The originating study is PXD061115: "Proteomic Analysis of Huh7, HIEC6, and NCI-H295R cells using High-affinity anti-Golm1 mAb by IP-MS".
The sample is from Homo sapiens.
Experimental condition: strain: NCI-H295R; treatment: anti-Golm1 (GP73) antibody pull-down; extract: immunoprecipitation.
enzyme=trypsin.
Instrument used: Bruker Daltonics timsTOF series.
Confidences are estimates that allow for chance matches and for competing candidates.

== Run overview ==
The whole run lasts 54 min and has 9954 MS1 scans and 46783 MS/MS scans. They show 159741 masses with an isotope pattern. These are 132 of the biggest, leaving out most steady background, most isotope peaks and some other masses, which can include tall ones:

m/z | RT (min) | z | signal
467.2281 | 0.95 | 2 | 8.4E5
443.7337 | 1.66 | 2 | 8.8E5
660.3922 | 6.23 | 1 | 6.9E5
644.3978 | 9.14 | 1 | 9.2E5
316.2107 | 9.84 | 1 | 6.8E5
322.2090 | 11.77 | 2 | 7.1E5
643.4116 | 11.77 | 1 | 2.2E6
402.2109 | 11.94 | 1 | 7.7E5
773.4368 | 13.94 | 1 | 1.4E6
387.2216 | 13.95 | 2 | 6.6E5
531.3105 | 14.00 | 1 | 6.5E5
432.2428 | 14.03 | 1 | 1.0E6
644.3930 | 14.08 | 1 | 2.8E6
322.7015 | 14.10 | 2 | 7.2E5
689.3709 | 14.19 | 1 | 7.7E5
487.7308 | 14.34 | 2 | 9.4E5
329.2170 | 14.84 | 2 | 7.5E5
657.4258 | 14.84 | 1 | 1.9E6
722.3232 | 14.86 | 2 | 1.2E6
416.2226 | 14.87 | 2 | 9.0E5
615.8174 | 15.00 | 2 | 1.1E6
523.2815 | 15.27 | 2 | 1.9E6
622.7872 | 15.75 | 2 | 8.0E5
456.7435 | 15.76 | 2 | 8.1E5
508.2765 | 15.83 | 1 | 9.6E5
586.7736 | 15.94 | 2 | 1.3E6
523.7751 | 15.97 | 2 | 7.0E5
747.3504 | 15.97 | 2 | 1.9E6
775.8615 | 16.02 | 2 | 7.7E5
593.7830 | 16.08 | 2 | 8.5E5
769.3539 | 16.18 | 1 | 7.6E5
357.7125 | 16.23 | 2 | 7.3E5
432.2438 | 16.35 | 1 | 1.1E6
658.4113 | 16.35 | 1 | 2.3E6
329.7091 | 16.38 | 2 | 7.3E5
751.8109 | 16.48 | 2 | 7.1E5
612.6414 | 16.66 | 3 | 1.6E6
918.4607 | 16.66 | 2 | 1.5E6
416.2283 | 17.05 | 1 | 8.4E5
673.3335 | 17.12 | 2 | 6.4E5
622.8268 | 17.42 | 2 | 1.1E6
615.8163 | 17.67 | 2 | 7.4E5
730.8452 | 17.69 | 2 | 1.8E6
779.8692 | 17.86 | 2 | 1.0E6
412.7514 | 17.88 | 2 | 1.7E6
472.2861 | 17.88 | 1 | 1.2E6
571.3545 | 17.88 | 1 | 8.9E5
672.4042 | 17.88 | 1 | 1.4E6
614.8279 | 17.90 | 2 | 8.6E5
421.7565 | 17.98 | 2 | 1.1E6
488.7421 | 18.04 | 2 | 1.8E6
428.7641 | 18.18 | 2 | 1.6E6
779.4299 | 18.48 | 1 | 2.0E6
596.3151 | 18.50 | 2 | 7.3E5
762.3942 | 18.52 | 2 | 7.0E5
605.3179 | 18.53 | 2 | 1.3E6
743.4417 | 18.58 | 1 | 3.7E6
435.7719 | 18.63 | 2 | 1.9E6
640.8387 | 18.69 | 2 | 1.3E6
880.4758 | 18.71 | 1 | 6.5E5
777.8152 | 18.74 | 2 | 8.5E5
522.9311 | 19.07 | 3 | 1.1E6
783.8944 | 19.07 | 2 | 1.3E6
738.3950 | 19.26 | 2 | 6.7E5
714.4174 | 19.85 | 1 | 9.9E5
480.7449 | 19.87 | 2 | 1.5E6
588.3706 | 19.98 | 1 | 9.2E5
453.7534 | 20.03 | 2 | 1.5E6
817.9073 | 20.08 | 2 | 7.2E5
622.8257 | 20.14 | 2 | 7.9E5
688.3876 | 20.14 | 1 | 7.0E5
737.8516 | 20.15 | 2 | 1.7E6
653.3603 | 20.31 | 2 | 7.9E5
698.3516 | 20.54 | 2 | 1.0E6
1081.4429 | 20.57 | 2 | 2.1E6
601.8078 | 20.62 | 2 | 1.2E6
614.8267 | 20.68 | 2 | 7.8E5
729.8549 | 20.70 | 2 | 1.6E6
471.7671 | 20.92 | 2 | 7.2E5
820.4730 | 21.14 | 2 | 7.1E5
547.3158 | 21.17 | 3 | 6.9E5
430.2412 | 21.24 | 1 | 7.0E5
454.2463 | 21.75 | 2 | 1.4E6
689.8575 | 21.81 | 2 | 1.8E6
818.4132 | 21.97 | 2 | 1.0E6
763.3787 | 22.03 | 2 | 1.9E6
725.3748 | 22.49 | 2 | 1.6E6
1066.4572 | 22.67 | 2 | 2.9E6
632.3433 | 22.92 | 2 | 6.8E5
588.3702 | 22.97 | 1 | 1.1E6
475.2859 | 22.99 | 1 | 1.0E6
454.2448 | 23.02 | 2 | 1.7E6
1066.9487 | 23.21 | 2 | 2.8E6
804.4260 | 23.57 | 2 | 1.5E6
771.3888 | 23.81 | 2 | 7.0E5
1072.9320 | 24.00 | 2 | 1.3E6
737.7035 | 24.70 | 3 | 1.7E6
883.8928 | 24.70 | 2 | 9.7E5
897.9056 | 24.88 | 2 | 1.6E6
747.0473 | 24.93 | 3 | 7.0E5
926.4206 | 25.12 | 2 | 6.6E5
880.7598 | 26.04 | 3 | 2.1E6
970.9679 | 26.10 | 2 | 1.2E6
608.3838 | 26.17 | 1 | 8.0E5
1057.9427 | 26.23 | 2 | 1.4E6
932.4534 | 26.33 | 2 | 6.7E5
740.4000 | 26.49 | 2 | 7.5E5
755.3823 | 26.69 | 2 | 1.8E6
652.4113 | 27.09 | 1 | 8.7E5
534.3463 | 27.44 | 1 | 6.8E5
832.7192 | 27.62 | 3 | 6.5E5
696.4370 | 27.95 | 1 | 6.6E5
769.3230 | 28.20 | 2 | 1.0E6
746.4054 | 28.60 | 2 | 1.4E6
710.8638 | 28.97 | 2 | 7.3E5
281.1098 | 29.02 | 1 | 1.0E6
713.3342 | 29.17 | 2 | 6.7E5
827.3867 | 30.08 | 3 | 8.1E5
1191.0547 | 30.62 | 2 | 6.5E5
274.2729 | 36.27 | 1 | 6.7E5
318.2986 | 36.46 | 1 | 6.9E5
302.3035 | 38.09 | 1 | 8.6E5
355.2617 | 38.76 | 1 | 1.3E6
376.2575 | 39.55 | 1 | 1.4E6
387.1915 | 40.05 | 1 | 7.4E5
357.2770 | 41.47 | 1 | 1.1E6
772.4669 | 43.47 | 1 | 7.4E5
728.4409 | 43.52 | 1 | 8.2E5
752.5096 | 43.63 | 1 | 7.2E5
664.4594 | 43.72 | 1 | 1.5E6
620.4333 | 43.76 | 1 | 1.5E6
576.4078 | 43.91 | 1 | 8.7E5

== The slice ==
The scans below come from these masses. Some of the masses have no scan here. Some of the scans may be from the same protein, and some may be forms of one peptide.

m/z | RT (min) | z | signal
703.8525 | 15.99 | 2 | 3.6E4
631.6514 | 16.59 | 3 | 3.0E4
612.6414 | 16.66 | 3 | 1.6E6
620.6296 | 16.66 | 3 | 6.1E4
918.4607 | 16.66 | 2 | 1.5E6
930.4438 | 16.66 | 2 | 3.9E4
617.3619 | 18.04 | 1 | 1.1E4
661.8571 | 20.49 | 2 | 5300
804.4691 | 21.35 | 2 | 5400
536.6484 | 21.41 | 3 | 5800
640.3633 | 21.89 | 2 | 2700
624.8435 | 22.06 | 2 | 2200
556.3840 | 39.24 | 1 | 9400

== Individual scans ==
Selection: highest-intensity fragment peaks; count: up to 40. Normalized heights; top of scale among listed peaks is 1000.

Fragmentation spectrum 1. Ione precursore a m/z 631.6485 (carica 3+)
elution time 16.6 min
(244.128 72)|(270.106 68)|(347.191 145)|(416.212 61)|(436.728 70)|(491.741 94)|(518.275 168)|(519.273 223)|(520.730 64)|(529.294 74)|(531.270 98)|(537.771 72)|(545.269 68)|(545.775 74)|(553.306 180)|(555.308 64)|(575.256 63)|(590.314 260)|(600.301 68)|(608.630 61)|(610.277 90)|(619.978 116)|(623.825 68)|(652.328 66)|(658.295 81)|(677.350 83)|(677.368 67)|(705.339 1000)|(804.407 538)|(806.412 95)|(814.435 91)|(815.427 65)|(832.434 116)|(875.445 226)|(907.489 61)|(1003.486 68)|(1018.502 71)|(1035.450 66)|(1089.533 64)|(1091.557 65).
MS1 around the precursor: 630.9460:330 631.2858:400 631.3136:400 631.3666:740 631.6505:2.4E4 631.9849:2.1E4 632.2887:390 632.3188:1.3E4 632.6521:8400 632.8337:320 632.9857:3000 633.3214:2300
Proposed sequence: TLKGETTTE(+57.02)AVDAATAEK (40%)
Protein: Immunoglobulin G-binding protein G (spg, P06654, Streptococcus sp.), a common contaminant, if the peptide is right
Peak assignments: y3 at 347.191, y5 at 519.273, y6 at 590.314, y7 at 705.339, y8 at 804.407, y9 at 875.445, b5 at 529.294, b8 at 832.434, b9 at 1018.502, b10 at 1089.533, b10++ at 545.269, b12++ at 652.328, b8-H2O at 814.435, int. AAT at 244.128, int. KGET at 416.212, b10++ iso1 at 545.775

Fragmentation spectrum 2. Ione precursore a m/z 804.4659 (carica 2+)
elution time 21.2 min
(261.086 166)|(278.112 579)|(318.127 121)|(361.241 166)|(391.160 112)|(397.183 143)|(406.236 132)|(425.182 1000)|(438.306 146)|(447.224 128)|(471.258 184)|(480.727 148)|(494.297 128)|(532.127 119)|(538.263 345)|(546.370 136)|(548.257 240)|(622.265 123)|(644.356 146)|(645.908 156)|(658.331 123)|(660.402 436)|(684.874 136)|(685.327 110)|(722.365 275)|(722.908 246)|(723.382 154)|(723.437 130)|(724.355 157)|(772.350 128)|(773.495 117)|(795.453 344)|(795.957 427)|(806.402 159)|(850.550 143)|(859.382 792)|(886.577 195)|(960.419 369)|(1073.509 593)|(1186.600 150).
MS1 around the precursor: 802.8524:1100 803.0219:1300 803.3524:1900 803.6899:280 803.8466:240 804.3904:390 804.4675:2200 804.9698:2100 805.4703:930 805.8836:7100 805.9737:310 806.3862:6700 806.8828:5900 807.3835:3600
Proposed sequence: TDTYKLILNGKTLK (90%)
Protein: Immunoglobulin G-binding protein G (spg, P06654, Streptococcus sp.), a common contaminant
Peak assignments: y3 at 361.241, y5 at 546.370, y6 at 660.402, y7 at 773.495, y8 at 886.577, y11++ at 645.908, b3 at 318.127, b6 at 722.365, b13-NH3++ at 722.908, parent-H2O++ at 795.453, parent-NH3++ at 795.957

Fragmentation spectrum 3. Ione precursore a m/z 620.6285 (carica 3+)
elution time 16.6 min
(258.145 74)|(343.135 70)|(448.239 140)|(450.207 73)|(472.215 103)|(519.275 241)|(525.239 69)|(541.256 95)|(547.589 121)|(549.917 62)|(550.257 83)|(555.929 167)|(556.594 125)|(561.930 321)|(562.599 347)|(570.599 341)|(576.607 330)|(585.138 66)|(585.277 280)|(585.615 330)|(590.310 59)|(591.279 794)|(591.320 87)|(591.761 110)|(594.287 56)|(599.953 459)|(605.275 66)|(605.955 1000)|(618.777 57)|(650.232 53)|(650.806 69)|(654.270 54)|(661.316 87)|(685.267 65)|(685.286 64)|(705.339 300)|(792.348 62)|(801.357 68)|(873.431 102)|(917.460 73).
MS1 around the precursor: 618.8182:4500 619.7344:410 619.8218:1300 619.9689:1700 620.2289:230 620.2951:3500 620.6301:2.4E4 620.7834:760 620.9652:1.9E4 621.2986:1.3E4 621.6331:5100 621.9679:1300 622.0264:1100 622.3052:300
Proposed sequence: TLKGETTTEAVDAATAEK with an aluminium ion in place of three protons (+23.958 Da); the site is not settled (40%)
Protein: Immunoglobulin G-binding protein G (spg, P06654, Streptococcus sp.), a common contaminant, if the peptide is right
Peak assignments: y4 at 448.239, y5 at 519.275, y6 at 590.310, y7 at 705.339, y2-H2O at 258.145

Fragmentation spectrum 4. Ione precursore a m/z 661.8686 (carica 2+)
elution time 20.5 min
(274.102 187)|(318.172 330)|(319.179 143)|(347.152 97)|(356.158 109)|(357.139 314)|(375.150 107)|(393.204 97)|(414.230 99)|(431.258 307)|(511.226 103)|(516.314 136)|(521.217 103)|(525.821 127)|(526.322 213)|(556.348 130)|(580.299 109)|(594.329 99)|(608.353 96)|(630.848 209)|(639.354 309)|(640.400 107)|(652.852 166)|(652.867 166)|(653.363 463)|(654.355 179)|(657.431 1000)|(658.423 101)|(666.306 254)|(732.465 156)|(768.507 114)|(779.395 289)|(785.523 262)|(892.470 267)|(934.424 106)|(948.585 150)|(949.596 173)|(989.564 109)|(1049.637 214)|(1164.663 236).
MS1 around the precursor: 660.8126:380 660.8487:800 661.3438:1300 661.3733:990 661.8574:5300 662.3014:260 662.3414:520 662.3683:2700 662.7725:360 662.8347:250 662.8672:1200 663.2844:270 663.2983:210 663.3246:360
Proposed sequence: (+57.02)-TDTYKLILNGK (85%)
Protein: Immunoglobulin G-binding protein G (spg, P06654, Streptococcus sp.), a common contaminant
Peak assignments: y3 at 318.172, y4 at 431.258, y6 at 657.431, y7 at 785.523, y8 at 948.585, y9 at 1049.637, y10 at 1164.663, b2 at 274.102, b3 at 375.150, b5 at 666.306, b6 at 779.395, b7 at 892.470, y4-NH3 at 414.230, y6-NH3 at 640.400, y7-NH3 at 768.507, y9-H2O++ at 516.314, b3-H2O at 357.139, b10-NH3++ at 580.299, a3 at 347.152, parent-H2O++ at 652.867, parent-NH3++ at 653.363, y8 iso1 at 949.596

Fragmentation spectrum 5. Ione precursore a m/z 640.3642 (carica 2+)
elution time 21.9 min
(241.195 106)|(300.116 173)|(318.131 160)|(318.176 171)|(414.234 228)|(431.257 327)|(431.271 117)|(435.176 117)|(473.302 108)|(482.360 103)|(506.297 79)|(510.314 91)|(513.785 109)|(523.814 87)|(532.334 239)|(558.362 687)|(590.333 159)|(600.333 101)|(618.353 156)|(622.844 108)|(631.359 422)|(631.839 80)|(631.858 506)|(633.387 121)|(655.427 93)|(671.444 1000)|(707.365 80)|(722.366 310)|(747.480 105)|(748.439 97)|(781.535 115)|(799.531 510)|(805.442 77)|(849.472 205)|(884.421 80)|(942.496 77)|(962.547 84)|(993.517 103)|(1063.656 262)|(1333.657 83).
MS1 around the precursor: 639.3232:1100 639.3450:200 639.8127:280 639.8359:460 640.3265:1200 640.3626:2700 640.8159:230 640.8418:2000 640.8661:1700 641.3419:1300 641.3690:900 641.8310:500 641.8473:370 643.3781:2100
Proposed sequence: unidentified

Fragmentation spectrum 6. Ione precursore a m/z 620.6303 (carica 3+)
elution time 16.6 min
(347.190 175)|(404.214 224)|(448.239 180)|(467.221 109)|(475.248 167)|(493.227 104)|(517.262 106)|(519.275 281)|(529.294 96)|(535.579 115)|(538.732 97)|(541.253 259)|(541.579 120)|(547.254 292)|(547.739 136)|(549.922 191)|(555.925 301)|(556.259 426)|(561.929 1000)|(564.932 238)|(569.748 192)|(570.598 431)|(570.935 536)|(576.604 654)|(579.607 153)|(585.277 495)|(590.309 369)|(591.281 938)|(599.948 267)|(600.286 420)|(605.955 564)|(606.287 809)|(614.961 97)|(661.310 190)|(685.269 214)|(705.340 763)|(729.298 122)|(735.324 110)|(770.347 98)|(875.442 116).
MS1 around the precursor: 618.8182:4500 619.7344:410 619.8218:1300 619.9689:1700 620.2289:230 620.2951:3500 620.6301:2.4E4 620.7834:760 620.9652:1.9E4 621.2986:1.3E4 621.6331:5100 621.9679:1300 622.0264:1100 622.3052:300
Proposed sequence: TLKGETTTEAVDAATAEK and an aluminium ion in place of three protons (+23.958 Da), position not fixed by the fragments (40%)
Protein: Immunoglobulin G-binding protein G (spg, P06654, Streptococcus sp.), a common contaminant, if the peptide is right
Peak assignments: y3 at 347.190, y4 at 448.239, y5 at 519.275, y6 at 590.309, y7 at 705.340, y9 at 875.442, b5 at 529.294, b9++ at 493.227, parent-NH3+++ at 614.961

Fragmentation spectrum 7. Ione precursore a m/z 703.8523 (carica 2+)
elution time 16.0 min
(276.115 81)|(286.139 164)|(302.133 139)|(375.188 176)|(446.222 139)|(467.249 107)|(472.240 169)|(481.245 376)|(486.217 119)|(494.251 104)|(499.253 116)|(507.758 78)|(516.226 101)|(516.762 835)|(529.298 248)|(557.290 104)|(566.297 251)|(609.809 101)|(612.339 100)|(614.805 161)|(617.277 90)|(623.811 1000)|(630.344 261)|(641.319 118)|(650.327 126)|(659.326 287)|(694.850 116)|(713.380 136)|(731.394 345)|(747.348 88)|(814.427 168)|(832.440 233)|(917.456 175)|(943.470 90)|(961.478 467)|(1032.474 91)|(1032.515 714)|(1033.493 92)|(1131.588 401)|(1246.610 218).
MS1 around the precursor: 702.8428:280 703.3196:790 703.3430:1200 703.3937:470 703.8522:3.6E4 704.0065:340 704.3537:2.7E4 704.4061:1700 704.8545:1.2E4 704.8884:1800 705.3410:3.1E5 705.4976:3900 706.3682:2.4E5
Proposed sequence: TLKGETTTEAVDAA (99%)
Protein: Immunoglobulin G-binding protein G (spg, P06654, Streptococcus sp.), a common contaminant
Peak assignments: y3 at 276.115, y4 at 375.188, y5 at 446.222, b5 at 529.298, b6 at 630.344, b7 at 731.394, b8 at 832.440, b9 at 961.478, b9++ at 481.245, b10 at 1032.515, b10++ at 516.762, b11 at 1131.588, b11++ at 566.297, b12 at 1246.610, b12++ at 623.811, b13++ at 659.326, b6-H2O at 612.339, b7-H2O at 713.380, b8-H2O at 814.427, b9-H2O at 943.470, b9-H2O++ at 472.240, b10-H2O++ at 507.758, b11-H2O++ at 557.290, b12-H2O++ at 614.805, b13-H2O++ at 650.327, parent-H2O++ at 694.850, int. AVD at 286.139, int. TEA at 302.133

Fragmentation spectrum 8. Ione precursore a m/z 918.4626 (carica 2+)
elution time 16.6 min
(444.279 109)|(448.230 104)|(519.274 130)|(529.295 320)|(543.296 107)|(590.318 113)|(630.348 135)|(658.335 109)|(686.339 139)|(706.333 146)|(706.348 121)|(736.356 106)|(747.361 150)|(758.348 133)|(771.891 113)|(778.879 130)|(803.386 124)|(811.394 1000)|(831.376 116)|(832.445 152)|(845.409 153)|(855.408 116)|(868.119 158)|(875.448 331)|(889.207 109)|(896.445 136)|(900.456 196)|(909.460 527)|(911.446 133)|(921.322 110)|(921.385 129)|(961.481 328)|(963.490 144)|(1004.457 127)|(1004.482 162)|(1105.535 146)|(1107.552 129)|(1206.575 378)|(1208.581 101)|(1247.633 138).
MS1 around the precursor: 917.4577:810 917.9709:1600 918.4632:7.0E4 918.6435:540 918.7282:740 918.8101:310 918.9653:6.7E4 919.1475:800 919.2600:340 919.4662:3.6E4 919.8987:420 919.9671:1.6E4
Relative to scan 7, the neutral mass is about 429.22 Da heavier. Shared peaks include scan 7's b5, b6, b8 and b9. Shifted by that mass: that scan's y5 to 875.448 (y9 here).
Proposed sequence: TLKGETTTEAVDAATAEK (99%)
Protein: Immunoglobulin G-binding protein G (spg, P06654, Streptococcus sp.), a common contaminant
Peak assignments: y5 at 519.274, y6 at 590.318, y9 at 875.448, y10 at 1004.482, y11 at 1105.535, y12 at 1206.575, y15++ at 747.361, y16++ at 811.394, b5 at 529.295, b6 at 630.348, b8 at 832.445, b9 at 961.481, b17++ at 845.409, b14-NH3++ at 686.339, b15-H2O++ at 736.356, b16-H2O++ at 771.891, parent-H2O++ at 909.460

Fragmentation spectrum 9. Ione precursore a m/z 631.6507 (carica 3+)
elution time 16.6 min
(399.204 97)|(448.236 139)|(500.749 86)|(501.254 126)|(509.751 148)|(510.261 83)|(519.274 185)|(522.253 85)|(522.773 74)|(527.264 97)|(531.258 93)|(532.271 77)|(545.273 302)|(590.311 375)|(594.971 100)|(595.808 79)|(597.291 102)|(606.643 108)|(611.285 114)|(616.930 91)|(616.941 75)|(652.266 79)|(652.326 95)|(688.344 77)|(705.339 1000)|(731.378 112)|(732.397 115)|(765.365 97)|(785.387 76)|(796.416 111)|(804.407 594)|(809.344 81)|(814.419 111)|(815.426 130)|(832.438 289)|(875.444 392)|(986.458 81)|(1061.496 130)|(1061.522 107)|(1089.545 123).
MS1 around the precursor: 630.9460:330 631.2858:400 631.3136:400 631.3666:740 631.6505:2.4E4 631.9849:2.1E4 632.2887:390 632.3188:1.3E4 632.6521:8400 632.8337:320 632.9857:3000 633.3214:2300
Proposed sequence: TLKGETTTE(+57.02)AVDAATAEK (40%)
Protein: Immunoglobulin G-binding protein G (spg, P06654, Streptococcus sp.), a common contaminant, if the peptide is right
Peak assignments: y4 at 448.236, y5 at 519.274, y6 at 590.311, y7 at 705.339, y8 at 804.407, y9 at 875.444, y10++ at 531.258, b8 at 832.438, b9++ at 509.751, b10 at 1089.545, b10++ at 545.273, b12++ at 652.326, y10-H2O++ at 522.253, b8-H2O at 814.419, b9-H2O++ at 500.749, b15-NH3++ at 765.365

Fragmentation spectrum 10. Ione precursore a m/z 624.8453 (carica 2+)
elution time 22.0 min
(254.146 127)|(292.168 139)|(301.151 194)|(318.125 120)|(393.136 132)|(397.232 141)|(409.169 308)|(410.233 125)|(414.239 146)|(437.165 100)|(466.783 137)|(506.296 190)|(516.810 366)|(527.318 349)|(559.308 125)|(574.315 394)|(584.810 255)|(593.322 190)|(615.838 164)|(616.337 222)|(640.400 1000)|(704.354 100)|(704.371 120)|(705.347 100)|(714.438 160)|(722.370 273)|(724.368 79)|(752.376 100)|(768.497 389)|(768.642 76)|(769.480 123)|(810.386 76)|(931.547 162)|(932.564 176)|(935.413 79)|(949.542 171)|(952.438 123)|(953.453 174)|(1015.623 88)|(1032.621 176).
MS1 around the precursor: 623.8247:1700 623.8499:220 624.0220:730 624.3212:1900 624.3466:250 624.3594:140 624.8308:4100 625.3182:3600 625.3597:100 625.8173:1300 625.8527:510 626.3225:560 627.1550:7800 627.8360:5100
Proposed sequence: TDTYKLILN(-17.03)GK (70%)
Protein: Immunoglobulin G-binding protein G (spg, P06654, Streptococcus sp.), a common contaminant, if the peptide is right
Peak assignments: y3 at 301.151, y4 at 414.239, y5 at 527.318, y6 at 640.400, y7 at 768.497, y8 at 931.547, y9 at 1032.621, y9++ at 516.810, y10++ at 574.315, b3 at 318.125, b6 at 722.370, b6-H2O at 704.354, b6-NH3 at 705.347, parent-H2O++ at 615.838, parent-NH3++ at 616.337, int. TYKL at 506.296

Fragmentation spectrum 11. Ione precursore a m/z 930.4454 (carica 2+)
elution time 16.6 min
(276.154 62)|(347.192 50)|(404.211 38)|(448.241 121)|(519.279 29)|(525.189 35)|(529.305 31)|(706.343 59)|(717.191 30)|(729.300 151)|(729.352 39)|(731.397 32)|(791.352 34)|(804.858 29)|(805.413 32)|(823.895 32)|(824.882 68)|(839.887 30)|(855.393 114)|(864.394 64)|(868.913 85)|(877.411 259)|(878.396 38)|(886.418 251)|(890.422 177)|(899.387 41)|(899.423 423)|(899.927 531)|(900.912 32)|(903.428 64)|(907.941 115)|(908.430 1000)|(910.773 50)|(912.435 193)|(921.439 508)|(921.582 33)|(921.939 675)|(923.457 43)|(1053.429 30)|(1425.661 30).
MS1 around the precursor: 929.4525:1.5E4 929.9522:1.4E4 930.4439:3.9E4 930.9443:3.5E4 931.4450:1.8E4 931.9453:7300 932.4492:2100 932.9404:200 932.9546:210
Proposed sequence: TLKGETTTEAVDAATAEK with an aluminium ion in place of three protons (+23.958 Da) (unlocalised) (40%)
Protein: Immunoglobulin G-binding protein G (spg, P06654, Streptococcus sp.), a common contaminant, if the peptide is right
Peak assignments: y2 at 276.154, y3 at 347.192, y4 at 448.241, y5 at 519.279, y7 at 729.300, y9 at 899.423, b5 at 529.305, b7 at 731.397, parent-H2O++ at 921.439, parent-NH3++ at 921.939

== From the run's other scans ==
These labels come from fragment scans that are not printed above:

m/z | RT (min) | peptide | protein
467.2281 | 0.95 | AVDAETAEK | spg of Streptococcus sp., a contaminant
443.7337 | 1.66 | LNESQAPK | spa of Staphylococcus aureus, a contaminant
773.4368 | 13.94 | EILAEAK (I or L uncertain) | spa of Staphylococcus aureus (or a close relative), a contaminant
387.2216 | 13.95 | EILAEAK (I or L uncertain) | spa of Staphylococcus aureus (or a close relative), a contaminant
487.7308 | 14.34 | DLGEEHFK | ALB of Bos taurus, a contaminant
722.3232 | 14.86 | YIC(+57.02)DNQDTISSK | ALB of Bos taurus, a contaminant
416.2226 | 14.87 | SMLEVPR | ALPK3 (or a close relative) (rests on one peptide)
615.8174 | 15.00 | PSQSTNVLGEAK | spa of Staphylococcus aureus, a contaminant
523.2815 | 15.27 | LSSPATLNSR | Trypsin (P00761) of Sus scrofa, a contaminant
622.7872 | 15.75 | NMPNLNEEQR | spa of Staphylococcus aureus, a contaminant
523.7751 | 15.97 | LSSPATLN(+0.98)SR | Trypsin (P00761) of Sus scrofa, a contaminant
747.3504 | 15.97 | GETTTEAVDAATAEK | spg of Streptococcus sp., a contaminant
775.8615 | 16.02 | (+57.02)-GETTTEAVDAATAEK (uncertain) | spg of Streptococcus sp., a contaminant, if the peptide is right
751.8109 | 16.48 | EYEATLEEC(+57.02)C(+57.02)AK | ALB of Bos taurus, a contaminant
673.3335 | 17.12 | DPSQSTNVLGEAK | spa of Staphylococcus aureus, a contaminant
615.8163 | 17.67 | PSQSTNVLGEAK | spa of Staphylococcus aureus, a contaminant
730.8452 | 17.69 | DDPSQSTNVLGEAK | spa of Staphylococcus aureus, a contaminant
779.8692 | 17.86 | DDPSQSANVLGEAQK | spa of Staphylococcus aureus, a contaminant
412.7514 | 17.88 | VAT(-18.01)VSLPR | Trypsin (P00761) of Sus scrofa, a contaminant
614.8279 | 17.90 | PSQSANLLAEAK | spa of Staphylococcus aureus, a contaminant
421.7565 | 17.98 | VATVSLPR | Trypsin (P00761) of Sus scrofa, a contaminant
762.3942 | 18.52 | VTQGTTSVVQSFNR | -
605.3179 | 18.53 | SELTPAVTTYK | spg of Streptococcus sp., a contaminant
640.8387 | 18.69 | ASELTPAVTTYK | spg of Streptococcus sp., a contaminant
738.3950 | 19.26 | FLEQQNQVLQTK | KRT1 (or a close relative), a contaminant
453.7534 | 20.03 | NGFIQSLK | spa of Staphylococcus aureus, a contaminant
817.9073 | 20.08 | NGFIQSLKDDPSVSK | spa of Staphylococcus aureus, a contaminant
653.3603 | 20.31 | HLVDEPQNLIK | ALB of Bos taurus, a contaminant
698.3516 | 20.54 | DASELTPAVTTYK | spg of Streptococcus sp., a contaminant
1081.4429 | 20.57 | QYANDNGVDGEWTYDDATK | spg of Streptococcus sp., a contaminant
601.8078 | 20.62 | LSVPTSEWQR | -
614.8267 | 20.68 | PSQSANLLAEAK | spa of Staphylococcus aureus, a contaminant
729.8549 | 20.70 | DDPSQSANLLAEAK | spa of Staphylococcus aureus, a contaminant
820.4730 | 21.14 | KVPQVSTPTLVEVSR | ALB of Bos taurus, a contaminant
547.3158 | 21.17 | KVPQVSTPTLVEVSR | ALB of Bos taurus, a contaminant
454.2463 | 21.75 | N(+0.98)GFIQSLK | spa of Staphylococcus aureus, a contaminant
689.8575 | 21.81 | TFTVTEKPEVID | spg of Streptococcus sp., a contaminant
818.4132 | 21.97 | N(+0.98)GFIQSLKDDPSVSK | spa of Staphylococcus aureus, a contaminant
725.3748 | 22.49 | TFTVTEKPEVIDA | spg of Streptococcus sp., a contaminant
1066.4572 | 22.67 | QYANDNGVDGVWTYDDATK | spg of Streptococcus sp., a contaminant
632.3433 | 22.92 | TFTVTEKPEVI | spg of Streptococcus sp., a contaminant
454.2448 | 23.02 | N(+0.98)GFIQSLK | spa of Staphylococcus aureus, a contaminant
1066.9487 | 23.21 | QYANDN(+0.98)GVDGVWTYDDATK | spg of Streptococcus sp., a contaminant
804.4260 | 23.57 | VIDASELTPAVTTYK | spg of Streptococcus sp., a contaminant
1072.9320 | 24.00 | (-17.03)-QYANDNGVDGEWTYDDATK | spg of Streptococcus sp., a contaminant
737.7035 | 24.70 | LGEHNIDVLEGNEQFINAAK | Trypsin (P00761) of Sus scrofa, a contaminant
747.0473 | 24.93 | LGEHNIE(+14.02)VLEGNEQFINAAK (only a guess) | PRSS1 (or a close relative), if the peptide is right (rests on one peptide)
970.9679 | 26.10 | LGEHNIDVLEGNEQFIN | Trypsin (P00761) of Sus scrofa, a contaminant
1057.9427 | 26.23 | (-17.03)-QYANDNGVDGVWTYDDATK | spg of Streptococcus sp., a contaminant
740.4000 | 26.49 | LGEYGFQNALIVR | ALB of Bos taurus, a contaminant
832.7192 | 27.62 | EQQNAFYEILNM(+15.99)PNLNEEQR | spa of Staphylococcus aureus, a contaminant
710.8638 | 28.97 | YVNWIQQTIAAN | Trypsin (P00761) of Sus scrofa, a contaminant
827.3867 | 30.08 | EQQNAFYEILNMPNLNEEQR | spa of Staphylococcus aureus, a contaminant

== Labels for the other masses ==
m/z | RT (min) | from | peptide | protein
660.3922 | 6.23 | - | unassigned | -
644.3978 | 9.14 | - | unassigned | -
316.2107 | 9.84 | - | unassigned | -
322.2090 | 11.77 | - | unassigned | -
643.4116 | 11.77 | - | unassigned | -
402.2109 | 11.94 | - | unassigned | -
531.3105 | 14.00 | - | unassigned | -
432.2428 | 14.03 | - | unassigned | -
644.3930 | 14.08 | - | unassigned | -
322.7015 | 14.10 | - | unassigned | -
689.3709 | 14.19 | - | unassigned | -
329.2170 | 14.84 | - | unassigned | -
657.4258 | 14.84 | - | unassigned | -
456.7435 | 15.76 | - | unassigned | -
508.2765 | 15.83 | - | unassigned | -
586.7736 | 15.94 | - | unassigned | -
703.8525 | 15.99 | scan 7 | TLKGETTTEAVDAA | spg of Streptococcus sp., a contaminant
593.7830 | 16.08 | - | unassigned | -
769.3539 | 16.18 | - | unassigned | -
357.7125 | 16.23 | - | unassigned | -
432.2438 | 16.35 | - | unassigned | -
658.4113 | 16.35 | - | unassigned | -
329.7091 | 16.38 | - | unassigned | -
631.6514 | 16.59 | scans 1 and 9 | TLKGETTTE(+57.02)AVDAATAEK (only a guess) | spg of Streptococcus sp., a contaminant, if the peptide is right
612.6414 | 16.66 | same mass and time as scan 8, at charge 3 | TLKGETTTEAVDAATAEK | spg of Streptococcus sp., a contaminant
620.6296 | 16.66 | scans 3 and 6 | TLKGETTTEAVDAATAEK with an aluminium ion in place of three protons (+23.958 Da); the site is not settled (only a guess) | spg of Streptococcus sp., a contaminant, if the peptide is right
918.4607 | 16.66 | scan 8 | TLKGETTTEAVDAATAEK | spg of Streptococcus sp., a contaminant
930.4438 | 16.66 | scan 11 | TLKGETTTEAVDAATAEK plus an aluminium ion in place of three protons (+23.958 Da), site not determined (only a guess) | spg of Streptococcus sp., a contaminant, if the peptide is right
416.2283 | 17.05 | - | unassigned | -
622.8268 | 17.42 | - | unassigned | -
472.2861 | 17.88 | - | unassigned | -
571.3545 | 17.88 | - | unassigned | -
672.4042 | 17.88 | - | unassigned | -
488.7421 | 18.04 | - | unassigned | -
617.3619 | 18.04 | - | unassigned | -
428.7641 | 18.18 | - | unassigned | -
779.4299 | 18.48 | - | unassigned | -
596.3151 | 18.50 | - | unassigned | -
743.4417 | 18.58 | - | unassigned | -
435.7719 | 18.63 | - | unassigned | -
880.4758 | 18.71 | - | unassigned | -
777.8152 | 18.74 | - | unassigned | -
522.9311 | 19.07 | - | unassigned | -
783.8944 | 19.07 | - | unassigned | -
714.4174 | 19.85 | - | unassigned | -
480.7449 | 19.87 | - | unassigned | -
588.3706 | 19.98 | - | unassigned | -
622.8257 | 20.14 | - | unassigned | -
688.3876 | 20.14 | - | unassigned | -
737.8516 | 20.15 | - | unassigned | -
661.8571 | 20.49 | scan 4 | (+57.02)-TDTYKLILNGK | spg of Streptococcus sp., a contaminant
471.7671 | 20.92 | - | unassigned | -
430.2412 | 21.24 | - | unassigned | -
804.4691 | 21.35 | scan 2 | TDTYKLILNGKTLK | spg of Streptococcus sp., a contaminant
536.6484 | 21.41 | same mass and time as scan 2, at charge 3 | TDTYKLILNGKTLK | spg of Streptococcus sp., a contaminant
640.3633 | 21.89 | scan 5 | unassigned | -
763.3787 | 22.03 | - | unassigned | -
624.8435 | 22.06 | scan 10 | TDTYKLILN(-17.03)GK (uncertain) | spg of Streptococcus sp., a contaminant, if the peptide is right
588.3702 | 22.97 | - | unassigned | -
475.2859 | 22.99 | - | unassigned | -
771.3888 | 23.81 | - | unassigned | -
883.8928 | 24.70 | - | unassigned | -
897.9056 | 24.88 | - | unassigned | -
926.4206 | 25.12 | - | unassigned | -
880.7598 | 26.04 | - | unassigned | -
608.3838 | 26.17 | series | likely an ethoxylated polymer, in a series with steps of C2H4O | -
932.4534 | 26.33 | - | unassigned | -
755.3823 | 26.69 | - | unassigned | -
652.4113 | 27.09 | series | likely an ethoxylated polymer, in a series with steps of C2H4O | -
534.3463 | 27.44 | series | likely an ethoxylated polymer, in a series with steps of C2H4O | -
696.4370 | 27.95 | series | likely an ethoxylated polymer, in a series with steps of C2H4O | -
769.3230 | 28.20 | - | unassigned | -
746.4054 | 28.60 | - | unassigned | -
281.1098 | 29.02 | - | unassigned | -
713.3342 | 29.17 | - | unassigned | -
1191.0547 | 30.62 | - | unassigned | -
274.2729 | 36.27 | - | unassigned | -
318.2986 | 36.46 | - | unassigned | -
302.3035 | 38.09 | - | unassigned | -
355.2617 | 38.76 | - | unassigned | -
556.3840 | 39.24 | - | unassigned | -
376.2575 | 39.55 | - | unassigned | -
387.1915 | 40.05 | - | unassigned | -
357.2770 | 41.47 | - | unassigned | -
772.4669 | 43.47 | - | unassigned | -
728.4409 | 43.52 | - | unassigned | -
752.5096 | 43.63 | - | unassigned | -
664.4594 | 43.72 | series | likely an ethoxylated polymer, in a series with steps of C2H4O | -
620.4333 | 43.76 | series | likely an ethoxylated polymer, in a series with steps of C2H4O | -
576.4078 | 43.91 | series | likely an ethoxylated polymer, in a series with steps of C2H4O | -

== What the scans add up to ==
- Scans 2, 4, 7 and 8: 4 peptides of Immunoglobulin G-binding protein G (spg, P06654, Streptococcus sp.), a common contaminant. These scans cover residues 226-254 of its 448 residues. Scans 1, 3, 6, 9, 10 and 11 may belong here too.